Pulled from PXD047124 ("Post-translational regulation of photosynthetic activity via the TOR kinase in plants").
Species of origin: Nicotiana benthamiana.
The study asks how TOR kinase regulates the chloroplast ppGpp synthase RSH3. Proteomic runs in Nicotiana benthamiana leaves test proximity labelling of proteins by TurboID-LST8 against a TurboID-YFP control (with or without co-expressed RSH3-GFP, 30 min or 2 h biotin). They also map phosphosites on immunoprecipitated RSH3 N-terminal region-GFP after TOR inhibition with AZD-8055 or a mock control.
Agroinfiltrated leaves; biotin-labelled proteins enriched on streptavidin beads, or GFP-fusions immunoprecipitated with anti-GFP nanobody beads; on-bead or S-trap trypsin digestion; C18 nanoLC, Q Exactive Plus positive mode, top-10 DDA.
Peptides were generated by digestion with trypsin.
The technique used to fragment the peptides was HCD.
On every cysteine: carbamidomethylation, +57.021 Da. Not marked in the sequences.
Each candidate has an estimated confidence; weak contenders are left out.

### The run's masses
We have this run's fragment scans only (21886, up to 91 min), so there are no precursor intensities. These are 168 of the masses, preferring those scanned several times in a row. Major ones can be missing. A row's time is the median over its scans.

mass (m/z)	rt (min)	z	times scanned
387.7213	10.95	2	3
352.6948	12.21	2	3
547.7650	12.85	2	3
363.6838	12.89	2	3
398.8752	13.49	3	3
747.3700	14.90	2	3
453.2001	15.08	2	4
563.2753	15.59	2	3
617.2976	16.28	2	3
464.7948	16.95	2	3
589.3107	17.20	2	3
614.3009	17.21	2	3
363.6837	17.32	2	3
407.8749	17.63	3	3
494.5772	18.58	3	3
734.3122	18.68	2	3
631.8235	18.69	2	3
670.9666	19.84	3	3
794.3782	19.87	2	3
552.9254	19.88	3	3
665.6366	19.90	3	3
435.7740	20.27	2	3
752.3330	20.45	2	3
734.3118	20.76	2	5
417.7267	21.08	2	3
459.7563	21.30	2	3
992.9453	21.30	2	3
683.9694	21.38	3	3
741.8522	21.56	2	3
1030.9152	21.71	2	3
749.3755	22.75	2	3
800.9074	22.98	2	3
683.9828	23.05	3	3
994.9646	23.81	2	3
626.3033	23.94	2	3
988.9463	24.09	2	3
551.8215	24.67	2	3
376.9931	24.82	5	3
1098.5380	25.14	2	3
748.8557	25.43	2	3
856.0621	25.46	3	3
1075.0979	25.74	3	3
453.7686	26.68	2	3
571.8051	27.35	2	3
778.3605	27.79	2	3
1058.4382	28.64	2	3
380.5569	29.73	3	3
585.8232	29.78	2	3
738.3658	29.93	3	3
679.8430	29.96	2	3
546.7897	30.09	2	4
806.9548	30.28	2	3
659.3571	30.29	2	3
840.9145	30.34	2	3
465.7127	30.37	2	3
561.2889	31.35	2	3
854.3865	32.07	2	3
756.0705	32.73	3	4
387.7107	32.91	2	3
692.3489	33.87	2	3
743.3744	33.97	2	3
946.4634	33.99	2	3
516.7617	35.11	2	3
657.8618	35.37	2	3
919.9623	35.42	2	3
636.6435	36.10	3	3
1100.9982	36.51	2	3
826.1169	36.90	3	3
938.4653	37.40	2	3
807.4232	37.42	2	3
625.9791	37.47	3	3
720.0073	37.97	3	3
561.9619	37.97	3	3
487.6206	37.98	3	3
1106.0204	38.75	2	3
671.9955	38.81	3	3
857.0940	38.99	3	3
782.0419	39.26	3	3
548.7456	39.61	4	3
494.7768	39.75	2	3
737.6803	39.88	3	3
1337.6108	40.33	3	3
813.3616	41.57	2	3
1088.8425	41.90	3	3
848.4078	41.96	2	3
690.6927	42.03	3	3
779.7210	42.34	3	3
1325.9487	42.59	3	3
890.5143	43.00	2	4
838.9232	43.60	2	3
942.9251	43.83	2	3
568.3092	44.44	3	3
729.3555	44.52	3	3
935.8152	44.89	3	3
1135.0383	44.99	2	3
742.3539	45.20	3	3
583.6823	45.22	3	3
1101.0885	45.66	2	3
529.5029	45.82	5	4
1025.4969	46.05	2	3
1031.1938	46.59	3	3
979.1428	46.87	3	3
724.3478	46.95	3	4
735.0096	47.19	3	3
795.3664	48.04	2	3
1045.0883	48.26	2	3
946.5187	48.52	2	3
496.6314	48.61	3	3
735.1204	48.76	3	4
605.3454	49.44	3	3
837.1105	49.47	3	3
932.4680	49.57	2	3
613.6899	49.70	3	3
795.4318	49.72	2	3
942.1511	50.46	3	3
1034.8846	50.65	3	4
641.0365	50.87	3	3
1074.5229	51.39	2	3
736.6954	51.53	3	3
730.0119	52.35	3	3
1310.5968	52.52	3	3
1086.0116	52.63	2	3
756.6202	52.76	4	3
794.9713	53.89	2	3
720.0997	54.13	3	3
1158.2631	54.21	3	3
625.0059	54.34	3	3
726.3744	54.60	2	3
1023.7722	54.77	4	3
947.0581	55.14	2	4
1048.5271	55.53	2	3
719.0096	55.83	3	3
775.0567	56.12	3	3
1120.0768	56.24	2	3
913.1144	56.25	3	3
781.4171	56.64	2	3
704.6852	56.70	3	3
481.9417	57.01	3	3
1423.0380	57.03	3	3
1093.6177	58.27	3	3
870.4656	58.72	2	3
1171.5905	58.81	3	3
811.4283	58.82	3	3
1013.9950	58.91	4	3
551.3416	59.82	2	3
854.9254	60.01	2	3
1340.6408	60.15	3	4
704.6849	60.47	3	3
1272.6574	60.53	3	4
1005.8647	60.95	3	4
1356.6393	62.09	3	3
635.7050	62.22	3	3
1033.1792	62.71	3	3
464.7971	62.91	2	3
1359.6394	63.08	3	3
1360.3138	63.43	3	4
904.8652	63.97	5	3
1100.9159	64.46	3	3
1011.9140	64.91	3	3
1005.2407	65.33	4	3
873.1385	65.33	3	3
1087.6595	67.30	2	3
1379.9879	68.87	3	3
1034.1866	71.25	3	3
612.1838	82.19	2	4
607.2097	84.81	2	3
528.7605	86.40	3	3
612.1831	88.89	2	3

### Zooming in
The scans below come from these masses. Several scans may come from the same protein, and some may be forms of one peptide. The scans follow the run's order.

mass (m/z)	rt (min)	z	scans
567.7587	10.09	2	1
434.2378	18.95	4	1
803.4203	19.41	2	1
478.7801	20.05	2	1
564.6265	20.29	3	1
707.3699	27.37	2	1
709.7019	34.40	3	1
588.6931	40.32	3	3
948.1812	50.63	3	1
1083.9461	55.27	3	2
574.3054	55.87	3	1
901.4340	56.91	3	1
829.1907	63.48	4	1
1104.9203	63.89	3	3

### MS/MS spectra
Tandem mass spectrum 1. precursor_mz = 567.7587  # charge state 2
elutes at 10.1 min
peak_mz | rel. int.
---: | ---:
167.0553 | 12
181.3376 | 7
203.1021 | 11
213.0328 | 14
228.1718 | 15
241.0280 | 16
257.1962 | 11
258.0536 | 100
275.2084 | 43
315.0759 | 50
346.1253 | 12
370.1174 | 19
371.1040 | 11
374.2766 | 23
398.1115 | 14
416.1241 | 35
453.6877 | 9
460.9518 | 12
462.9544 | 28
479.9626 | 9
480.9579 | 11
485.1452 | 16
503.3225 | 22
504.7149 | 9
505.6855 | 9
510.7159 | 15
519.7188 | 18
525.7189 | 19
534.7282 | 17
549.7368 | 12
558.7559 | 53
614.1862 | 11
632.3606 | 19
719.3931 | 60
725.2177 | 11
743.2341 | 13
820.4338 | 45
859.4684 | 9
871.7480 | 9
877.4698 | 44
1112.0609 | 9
Marked peaks:
* 228.1718 = int. VK
* 241.0280 = b2-17
* 257.1962 = y2-18
* 258.0536 = b2
* 275.2084 = y2
* 315.0759 = b3
* 346.1253 = int. SEE
* 374.2766 = y3
* 398.1115 = b4-18
* 416.1241 = b4
* 485.1452 = b5-18
* 503.3225 = y4
* 558.7559 = precursor-18^2
* 614.1862 = b6-18
* 632.3606 = y5
* 719.3931 = y6
* 743.2341 = b7-18
* 820.4338 = y7
* 877.4698 = y8
Shortlist:
* CN[Ammonia-loss]GTSEEVKK (90%)
Source protein: Triosephosphate isomerase, cytosolic (LOC104240174, A0A1U7XMH5, Nicotiana sylvestris)

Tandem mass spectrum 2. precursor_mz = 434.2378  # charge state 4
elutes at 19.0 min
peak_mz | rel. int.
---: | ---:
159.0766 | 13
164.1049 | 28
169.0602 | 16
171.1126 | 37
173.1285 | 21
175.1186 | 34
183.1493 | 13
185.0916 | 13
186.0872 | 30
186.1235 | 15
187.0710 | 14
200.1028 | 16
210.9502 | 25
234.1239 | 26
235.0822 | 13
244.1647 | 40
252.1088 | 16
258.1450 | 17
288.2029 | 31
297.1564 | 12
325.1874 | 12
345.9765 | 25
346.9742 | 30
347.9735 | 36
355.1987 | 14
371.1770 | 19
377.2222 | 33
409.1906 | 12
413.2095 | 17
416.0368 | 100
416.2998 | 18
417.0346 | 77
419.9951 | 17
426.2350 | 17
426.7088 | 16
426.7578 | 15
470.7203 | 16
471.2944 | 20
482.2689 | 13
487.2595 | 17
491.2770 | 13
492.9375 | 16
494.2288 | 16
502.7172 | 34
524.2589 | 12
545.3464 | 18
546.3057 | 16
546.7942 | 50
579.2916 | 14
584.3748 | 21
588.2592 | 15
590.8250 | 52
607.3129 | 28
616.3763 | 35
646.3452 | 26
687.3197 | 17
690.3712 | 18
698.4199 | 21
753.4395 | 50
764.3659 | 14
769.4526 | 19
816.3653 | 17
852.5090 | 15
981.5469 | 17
Marked peaks:
* 171.1126 = b2
* 258.1450 = b3
* 297.1564 = int. PAQ
* 355.1987 = b4
* 377.2222 = y6^2
* 416.2998 = y3
* 426.2350 = b5
* 426.7578 = y7^2
* 482.2689 = y8-18^2
* 491.2770 = y8^2
* 492.9375 = y13^3
* 545.3464 = y4
* 546.3057 = y9-18^2
* 546.7942 = y9-17^2
* 590.8250 = y10^2
* 607.3129 = b7-18
* 616.3763 = y5
* 646.3452 = y11-17^2
* 690.3712 = y12^2
* 753.4395 = y6
* 852.5090 = y7
* 981.5469 = y8
Shortlist:
* VASPAQAQEVHAELRK (99%)
Source protein: Triosephosphate isomerase, cytosolic (LOC104240174, A0A1U7XMH5, Nicotiana sylvestris)

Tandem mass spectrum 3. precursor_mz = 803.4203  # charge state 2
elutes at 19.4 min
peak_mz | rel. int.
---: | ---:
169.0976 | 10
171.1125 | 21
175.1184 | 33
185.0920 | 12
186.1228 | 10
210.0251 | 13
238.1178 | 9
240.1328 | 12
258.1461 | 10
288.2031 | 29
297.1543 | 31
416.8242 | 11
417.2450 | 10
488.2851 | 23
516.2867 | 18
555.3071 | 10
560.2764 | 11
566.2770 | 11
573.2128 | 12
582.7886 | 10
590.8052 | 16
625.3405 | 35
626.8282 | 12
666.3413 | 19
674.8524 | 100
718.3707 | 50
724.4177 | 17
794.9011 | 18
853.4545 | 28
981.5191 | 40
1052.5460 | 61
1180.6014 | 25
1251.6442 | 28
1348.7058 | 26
Against scan 2, the neutral mass is about 128.10 Da lighter. The peaks in common include that scan's b2 and b3. Shifted by that mass: scan 2's y3 to 288.2031 (y2 here), y4 to 417.2450 (y3 here), y5 to 488.2851 (y4 here), y7 to 724.4177 (y6 here), y8 to 853.4545 (y7 here).
Marked peaks:
* 169.0976 = int. PA
* 171.1125 = b2
* 175.1184 = y1
* 185.0920 = int. SP
* 240.1328 = b3-18
* 258.1461 = b3
* 288.2031 = y2
* 297.1543 = int. PAQ
* 417.2450 = y3
* 488.2851 = y4
* 590.8052 = y10^2
* 625.3405 = b7
* 666.3413 = y12-17^2
* 674.8524 = y12^2
* 718.3707 = y13^2
* 724.4177 = y6
* 794.9011 = precursor-17^2
* 853.4545 = y7
* 981.5191 = b10
* 1052.5460 = y9
* 1180.6014 = y10
* 1251.6442 = y11
* 1348.7058 = y12
Shortlist:
* VASPAQAQEVHAELR (99%)
Source protein: Triosephosphate isomerase, cytosolic (LOC104240174, A0A1U7XMH5, Nicotiana sylvestris)

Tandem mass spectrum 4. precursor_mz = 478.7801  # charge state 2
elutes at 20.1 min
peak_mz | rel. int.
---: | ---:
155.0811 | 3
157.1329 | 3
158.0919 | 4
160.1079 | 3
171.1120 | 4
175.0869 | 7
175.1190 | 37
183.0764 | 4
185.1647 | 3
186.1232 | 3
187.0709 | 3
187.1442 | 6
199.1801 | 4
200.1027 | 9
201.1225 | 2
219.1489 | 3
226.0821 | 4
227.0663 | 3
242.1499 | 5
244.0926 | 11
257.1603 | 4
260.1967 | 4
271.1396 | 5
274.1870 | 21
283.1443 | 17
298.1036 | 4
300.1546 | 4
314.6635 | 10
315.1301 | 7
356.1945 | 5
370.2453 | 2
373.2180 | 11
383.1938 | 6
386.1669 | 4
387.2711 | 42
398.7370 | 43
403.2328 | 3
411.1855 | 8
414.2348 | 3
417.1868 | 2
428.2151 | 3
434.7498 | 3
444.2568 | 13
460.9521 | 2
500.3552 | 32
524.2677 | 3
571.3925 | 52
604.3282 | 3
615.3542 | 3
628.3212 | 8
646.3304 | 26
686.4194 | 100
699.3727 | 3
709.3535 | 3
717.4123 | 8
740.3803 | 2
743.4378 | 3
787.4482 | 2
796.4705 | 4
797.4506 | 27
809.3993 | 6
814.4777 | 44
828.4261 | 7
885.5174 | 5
Marked peaks:
* 158.0919 = y1-17
* 175.1190 = y1
* 187.0709 = int. DA
* 200.1027 = int. AQ
* 244.0926 = int. QD
* 257.1603 = y2-17
* 271.1396 = b3
* 274.1870 = y2
* 300.1546 = int. DAL
* 315.1301 = int. AQD
* 370.2453 = y3-17
* 386.1669 = b4
* 387.2711 = y3
* 398.7370 = y7-18^2
* 428.2151 = int. QDAL
* 434.7498 = y8-17^2
* 500.3552 = y4
* 571.3925 = y5
* 686.4194 = y6
* 796.4705 = y7-18
* 797.4506 = y7-17
* 814.4777 = y7
* 885.5174 = y8
Shortlist:
* AAQDALLVR (99%)
Source protein: a variant or close relative of Fructose-bisphosphate aldolase (LOC104238386, A0A1U7XN34, Nicotiana sylvestris)

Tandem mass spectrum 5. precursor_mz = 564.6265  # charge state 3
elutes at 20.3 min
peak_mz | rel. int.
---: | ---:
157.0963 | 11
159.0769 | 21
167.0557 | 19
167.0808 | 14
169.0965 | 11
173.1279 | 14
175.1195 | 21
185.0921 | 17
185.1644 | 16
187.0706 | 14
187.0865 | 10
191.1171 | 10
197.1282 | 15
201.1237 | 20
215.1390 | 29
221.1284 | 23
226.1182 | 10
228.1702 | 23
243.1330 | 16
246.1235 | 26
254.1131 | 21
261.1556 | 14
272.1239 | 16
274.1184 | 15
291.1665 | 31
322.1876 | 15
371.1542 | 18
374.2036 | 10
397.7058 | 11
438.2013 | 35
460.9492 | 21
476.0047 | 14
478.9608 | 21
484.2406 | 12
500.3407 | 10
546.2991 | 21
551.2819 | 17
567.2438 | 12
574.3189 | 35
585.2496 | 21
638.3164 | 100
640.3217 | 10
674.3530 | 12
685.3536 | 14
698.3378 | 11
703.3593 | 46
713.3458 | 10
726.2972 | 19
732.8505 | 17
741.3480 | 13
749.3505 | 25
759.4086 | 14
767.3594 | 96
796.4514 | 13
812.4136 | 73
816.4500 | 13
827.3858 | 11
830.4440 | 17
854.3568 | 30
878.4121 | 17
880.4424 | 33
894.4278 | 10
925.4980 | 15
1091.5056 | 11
Marked peaks:
* 228.1702 = b2
* 254.1131 = int. PSS-18
* 272.1239 = int. PSS
* 291.1665 = y3
* 374.2036 = y4-64
* 397.7058 = b8-18^2
* 438.2013 = y4
* 551.2819 = y5
* 574.3189 = y6-64
* 585.2496 = int. PSSPSE
* 638.3164 = y6
* 703.3593 = y7-64
* 732.8505 = y14^2
* 749.3505 = y7-18
* 767.3594 = y7
* 812.4136 = b8
* 816.4500 = y8-64
* 880.4424 = y8
* 925.4980 = b9
Shortlist:
* VKPSSPSELESLM[Oxidation]GSK (90%)
Source protein: Glycine cleavage system H protein (LOC104248742, A0A1U7YX88, Nicotiana sylvestris)

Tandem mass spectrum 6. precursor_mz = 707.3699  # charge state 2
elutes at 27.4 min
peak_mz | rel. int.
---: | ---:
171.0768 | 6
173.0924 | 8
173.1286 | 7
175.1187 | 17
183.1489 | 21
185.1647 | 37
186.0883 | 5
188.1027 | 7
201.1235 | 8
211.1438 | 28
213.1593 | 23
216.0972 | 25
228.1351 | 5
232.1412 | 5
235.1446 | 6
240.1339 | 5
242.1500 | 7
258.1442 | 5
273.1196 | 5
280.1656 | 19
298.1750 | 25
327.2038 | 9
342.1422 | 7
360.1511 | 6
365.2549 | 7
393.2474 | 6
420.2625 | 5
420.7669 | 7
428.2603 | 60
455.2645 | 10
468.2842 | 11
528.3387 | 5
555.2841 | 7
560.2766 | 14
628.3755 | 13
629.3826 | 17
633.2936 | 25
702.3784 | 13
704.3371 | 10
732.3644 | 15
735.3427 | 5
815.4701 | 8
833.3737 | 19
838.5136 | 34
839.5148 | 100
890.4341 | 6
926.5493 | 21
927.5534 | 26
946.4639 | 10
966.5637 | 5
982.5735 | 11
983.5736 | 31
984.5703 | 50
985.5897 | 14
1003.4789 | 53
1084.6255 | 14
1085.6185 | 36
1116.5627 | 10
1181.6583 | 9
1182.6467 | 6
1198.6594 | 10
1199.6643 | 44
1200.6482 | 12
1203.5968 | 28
Marked peaks:
* 175.1187 = y1
* 183.1489 = a2
* 211.1438 = b2
* 240.1339 = int. SIG-18
* 258.1442 = int. SIG
* 280.1656 = b3-18
* 298.1750 = b3
* 393.2474 = b4-18
* 468.2842 = b5
* 704.3371 = y6
* 833.3737 = y7
* 946.4639 = y8
* 1003.4789 = y9
* 1116.5627 = y10
* 1203.5968 = y11
Shortlist:
* [Delta:H(2)C(2)]-LASIGLENTEANR (80%)
Source protein: Fructose-bisphosphate aldolase (LOC104238386, A0A1U7XN34, Nicotiana sylvestris), if the peptide is right

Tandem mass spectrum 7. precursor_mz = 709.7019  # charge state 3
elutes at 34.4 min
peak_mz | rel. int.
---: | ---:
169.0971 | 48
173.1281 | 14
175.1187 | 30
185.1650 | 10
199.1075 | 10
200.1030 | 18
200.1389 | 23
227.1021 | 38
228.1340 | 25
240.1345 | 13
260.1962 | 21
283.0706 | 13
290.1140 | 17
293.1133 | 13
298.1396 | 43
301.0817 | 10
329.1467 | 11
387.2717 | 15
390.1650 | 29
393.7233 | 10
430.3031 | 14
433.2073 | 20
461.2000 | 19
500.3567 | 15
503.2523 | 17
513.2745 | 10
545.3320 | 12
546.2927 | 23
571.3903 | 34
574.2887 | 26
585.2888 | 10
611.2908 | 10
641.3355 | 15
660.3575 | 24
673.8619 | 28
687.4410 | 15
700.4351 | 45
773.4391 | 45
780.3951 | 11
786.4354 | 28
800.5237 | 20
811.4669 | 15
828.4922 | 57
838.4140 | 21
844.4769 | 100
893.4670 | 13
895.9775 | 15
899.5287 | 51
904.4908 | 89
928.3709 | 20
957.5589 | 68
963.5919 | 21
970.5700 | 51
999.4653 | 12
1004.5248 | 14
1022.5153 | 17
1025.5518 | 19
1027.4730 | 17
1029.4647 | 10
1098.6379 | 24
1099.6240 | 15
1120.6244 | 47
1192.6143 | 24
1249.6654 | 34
Marked peaks:
* 175.1187 = y1
* 329.1467 = int. AQE
* 387.2717 = y3
* 500.3567 = y4
* 571.3903 = y5
* 700.4351 = y6
* 811.4669 = y7-17
* 828.4922 = y7
* 895.9775 = y17-17^2
* 899.5287 = y8
* 904.4908 = y17^2
* 970.5700 = y9
* 1004.5248 = y18-18^2
* 1029.4647 = b9
* 1098.6379 = y10
Shortlist:
* TW[Dioxidation]GGRPENVQAAQEALLVR (85%)
Source protein: a variant or close relative of Fructose-bisphosphate aldolase (LOC104238386, A0A1U7XN34, Nicotiana sylvestris)

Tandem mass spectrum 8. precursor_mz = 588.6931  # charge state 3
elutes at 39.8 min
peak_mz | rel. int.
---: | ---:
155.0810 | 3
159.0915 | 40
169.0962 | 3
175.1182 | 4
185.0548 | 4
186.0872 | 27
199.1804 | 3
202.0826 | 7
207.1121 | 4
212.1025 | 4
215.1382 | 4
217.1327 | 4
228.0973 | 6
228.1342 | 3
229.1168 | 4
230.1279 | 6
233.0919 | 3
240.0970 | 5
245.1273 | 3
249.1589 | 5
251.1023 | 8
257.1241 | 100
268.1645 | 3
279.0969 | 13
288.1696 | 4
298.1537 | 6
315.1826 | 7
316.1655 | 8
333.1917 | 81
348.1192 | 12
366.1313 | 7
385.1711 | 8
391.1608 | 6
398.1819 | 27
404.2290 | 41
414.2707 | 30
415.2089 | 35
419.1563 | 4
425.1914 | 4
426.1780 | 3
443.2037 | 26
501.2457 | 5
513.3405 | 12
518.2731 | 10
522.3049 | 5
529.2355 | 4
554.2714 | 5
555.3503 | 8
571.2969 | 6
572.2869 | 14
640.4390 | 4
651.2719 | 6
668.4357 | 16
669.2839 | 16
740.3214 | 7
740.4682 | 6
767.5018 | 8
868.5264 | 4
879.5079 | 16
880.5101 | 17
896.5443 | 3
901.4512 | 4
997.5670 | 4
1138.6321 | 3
Marked peaks:
* 414.2707 = y4
* 513.3405 = y5
* 555.3503 = b5
* 640.4390 = a6
* 668.4357 = b6
* 740.4682 = y7
* 767.5018 = b7
* 868.5264 = y8
* 896.5443 = b8
* 997.5670 = y9
Shortlist:
* KIVDVLVEQNIVPGIK (90%)
Source protein: a variant or close relative of Fructose-bisphosphate aldolase (LOC104238386, A0A1U7XN34, Nicotiana sylvestris)

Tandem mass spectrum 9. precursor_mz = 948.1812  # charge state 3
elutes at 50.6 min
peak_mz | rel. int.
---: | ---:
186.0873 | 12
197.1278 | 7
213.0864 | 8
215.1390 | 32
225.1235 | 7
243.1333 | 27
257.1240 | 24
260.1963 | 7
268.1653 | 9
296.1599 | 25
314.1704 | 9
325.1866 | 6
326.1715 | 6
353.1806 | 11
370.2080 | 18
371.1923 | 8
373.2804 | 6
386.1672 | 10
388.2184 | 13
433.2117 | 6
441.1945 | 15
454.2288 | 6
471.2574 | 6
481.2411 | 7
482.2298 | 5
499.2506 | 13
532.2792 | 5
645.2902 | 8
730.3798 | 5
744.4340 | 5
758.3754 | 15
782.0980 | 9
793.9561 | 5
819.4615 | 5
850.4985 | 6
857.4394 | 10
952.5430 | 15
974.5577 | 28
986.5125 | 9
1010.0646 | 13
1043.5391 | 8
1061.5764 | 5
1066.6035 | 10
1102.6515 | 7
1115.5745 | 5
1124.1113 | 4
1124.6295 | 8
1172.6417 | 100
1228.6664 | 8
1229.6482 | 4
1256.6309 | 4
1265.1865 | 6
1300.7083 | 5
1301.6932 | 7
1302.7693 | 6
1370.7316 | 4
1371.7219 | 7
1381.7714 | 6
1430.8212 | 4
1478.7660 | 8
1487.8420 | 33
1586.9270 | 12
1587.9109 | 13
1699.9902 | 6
Marked peaks:
* 186.0873 = int. GQ
* 213.0864 = int. PD
* 215.1390 = a2
* 225.1235 = b2-18
* 243.1333 = b2
* 257.1240 = int. AGQ
* 260.1963 = y2
* 296.1599 = b3-18
* 314.1704 = b3
* 326.1715 = int. PDI
* 353.1806 = b4-18
* 370.2080 = int. LAGQ
* 371.1923 = b4
* 373.2804 = y3
* 441.1945 = int. PDID
* 454.2288 = int. QPDI
* 471.2574 = a5
* 481.2411 = b5-18
* 482.2298 = b5-17
* 499.2506 = b5
* 645.2902 = int. PDIDGF
* 744.4340 = y14^2
* 793.9561 = y15^2
* 850.4985 = y16^2
* 952.5430 = y18^2
* 974.5577 = y8
* 1010.0646 = y19^2
* 1066.6035 = y20^2
* 1102.6515 = y9
* 1124.1113 = y21^2
* 1172.6417 = y22^2
* 1256.6309 = b12
* 1265.1865 = y24^2
* 1300.7083 = y25^2
* 1302.7693 = y11
* 1430.8212 = y13
* 1487.8420 = y14
* 1586.9270 = y15
* 1699.9902 = y16
Shortlist:
* ELAGQPDIDGFLVGGASLKPEFIDIIK (99%)
Source protein: Triosephosphate isomerase, cytosolic (LOC104240174, A0A1U7XMH5, Nicotiana sylvestris)

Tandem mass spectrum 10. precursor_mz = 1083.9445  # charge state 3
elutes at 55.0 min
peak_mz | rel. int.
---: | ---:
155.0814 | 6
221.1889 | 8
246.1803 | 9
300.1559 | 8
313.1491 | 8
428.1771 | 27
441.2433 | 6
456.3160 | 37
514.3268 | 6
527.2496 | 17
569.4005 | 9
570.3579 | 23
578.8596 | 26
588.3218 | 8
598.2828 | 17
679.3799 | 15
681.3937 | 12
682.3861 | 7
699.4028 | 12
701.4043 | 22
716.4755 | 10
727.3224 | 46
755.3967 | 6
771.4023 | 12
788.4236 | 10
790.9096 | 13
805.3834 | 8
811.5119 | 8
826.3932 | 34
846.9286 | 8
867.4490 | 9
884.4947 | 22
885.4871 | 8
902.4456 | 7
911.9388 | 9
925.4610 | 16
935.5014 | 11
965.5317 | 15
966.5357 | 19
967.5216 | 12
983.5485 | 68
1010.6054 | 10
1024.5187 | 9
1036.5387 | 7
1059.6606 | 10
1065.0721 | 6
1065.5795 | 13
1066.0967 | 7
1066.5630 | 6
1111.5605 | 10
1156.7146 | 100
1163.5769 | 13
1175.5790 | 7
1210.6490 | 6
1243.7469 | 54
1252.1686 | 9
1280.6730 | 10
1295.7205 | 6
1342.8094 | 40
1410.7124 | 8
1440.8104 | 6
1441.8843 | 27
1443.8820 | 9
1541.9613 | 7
Marked peaks:
* 246.1803 = y2
* 300.1559 = int. VAE
* 313.1491 = int. PSQ
* 428.1771 = int. PSQD
* 456.3160 = y4
* 514.3268 = b5
* 527.2496 = int. PSQDV
* 569.4005 = y5
* 570.3579 = y10-17^2
* 578.8596 = y10^2
* 588.3218 = int. PPFVF
* 598.2828 = int. PSQDVA
* 681.3937 = b7-18
* 682.3861 = b7-17
* 699.4028 = b7
* 701.4043 = int. PPFVFL
* 716.4755 = y6
* 867.4490 = b9-17
* 884.4947 = b9
* 965.5317 = b10-18
* 966.5357 = b10-17
* 983.5485 = b10
* 1059.6606 = y9
* 1156.7146 = y10
* 1243.7469 = y11
* 1342.8094 = y12
* 1410.7124 = b14
* 1441.8843 = y13
Shortlist:
* IVSTLNAGQVPSQDVAEVVVSPPFVFLPLVK (99%)
Source protein: Triosephosphate isomerase, cytosolic (LOC104240174, A0A1U7XMH5, Nicotiana sylvestris)

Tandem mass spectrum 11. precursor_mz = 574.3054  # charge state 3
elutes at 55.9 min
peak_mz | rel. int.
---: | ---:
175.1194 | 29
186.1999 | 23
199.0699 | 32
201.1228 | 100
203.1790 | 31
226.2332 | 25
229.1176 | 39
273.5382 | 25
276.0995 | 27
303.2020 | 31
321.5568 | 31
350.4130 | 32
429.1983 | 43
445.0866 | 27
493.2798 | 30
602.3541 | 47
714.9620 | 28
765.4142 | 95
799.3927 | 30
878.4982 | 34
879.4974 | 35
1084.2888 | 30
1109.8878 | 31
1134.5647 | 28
Marked peaks:
* 201.1228 = a2
* 229.1176 = b2
* 303.2020 = y3
* 429.1983 = b4
* 602.3541 = y6
* 765.4142 = y7
* 878.4982 = y8
* 879.4974 = y8 iso1
Shortlist:
* DLEAVESVLYDIAGVK (90%)
Source protein: Hexokinase-2, chloroplastic (HXK2, Q6Q8A5, Nicotiana tabacum)

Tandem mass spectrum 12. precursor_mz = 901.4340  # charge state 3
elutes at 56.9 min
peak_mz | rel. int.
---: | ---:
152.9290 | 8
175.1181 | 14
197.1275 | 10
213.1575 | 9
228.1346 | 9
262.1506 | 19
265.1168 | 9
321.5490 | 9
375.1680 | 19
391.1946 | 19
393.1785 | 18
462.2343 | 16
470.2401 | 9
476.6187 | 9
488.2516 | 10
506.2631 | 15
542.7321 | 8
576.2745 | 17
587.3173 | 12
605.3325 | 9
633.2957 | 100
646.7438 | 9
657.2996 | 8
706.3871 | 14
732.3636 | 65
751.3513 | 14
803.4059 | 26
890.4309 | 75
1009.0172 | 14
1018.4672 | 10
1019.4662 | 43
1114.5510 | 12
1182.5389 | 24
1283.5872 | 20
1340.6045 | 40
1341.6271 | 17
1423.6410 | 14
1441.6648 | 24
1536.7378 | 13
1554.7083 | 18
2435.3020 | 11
Marked peaks: -
Shortlist: not identified

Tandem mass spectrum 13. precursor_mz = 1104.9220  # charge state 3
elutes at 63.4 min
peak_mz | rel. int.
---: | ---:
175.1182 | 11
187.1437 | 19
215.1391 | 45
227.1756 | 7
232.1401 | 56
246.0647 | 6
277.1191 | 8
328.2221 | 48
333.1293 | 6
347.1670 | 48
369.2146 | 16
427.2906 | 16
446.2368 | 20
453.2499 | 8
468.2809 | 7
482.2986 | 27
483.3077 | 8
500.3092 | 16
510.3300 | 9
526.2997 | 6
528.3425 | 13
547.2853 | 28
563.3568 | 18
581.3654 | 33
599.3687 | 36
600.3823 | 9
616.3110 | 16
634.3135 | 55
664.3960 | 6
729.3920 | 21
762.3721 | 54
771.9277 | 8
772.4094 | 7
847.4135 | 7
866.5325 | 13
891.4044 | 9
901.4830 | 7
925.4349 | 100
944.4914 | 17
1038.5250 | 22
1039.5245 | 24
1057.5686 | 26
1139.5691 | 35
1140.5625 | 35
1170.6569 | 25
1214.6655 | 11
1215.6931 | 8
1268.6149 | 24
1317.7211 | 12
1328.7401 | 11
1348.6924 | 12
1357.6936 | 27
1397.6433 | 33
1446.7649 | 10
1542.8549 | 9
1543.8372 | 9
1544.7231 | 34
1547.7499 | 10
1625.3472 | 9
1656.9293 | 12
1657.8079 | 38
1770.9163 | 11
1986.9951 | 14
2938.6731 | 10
Marked peaks:
* 175.1182 = y1
* 187.1437 = a2
* 215.1391 = b2
* 227.1756 = int. LL
* 232.1401 = y2
* 277.1191 = int. FE
* 328.2221 = b3
* 347.1670 = y3
* 369.2146 = int. VTAP
* 427.2906 = b4
* 446.2368 = y4
* 510.3300 = b5-18
* 528.3425 = b5
* 547.2853 = y5
* 581.3654 = b6-18
* 599.3687 = b6
* 616.3110 = y6-18
* 634.3135 = y6
* 762.3721 = y7
* 866.5325 = b9
* 925.4349 = y8
* 1038.5250 = y9
* 1039.5245 = y9 iso1
* 1139.5691 = y10
* 1140.5625 = y10 iso1
* 1214.6655 = b12
* 1268.6149 = y11
* 1348.6924 = y25-18^2
* 1357.6936 = y25^2
* 1397.6433 = y12
* 1542.8549 = b16
* 1544.7231 = y13
* 1657.8079 = y14
* 1770.9163 = y15
Shortlist:
* TLLVTAPGLGQYISGAILFEETLYQSTVDGR (99%)
Source protein: a variant or close relative of Fructose-bisphosphate aldolase (LOC104238386, A0A1U7XN34, Nicotiana sylvestris)

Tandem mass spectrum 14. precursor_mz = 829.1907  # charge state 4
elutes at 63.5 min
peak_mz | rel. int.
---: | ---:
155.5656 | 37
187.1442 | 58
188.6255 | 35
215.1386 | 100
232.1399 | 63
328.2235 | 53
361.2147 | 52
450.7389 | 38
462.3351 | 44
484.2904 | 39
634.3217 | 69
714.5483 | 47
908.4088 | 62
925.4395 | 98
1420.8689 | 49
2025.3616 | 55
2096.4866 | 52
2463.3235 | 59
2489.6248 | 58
Marked peaks:
* 187.1442 = a2
* 215.1386 = b2
* 232.1399 = y2
* 328.2235 = b3
* 634.3217 = y6
* 908.4088 = y8-17
* 925.4395 = y8
Shortlist:
* TLLVTAPGLGQYISGAILFEETLYQSTVDGR via the M+1 peak (60%)
Source protein: a variant or close relative of Fructose-bisphosphate aldolase (LOC104238386, A0A1U7XN34, Nicotiana sylvestris), if the peptide is right

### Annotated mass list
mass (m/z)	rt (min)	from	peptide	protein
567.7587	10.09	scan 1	CN[Ammonia-loss]GTSEEVKK	Triosephosphate isomerase, cytosolic (A0A1U7XMH5)
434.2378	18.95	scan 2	VASPAQAQEVHAELRK	Triosephosphate isomerase, cytosolic (A0A1U7XMH5)
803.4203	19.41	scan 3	VASPAQAQEVHAELR	Triosephosphate isomerase, cytosolic (A0A1U7XMH5)
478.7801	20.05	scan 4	AAQDALLVR	a variant or close relative of Fructose-bisphosphate aldolase (A0A1U7XN34)
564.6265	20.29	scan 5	VKPSSPSELESLM[Oxidation]GSK	Glycine cleavage system H protein (A0A1U7YX88)
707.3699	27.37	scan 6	[Delta:H(2)C(2)]-LASIGLENTEANR (uncertain)	Fructose-bisphosphate aldolase (A0A1U7XN34), if the peptide is right
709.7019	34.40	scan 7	TW[Dioxidation]GGRPENVQAAQEALLVR	a variant or close relative of Fructose-bisphosphate aldolase (A0A1U7XN34)
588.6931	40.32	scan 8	KIVDVLVEQNIVPGIK	a variant or close relative of Fructose-bisphosphate aldolase (A0A1U7XN34)
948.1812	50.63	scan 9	ELAGQPDIDGFLVGGASLKPEFIDIIK	Triosephosphate isomerase, cytosolic (A0A1U7XMH5)
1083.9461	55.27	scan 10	IVSTLNAGQVPSQDVAEVVVSPPFVFLPLVK	Triosephosphate isomerase, cytosolic (A0A1U7XMH5)
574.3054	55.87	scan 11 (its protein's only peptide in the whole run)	DLEAVESVLYDIAGVK	HXK2 (rests on one peptide)
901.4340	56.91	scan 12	no label	-
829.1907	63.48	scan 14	TLLVTAPGLGQYISGAILFEETLYQSTVDGR via the M+1 peak (uncertain)	a variant or close relative of Fructose-bisphosphate aldolase (A0A1U7XN34), if the peptide is right
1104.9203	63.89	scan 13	TLLVTAPGLGQYISGAILFEETLYQSTVDGR	a variant or close relative of Fructose-bisphosphate aldolase (A0A1U7XN34)

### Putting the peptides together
- Scans 1, 2, 3, 9 and 10: 5 peptides of Triosephosphate isomerase, cytosolic (LOC104240174, A0A1U7XMH5, Nicotiana sylvestris). These scans cover residues 13-53, 176-191 and 220-246 of its 254 residues.
- Scans 4, 7, 8 and 13: 4 peptides of Fructose-bisphosphate aldolase (LOC104238386, A0A1U7XN34, Nicotiana sylvestris) or of its close relatives. Scans 6 and 14 may belong here too.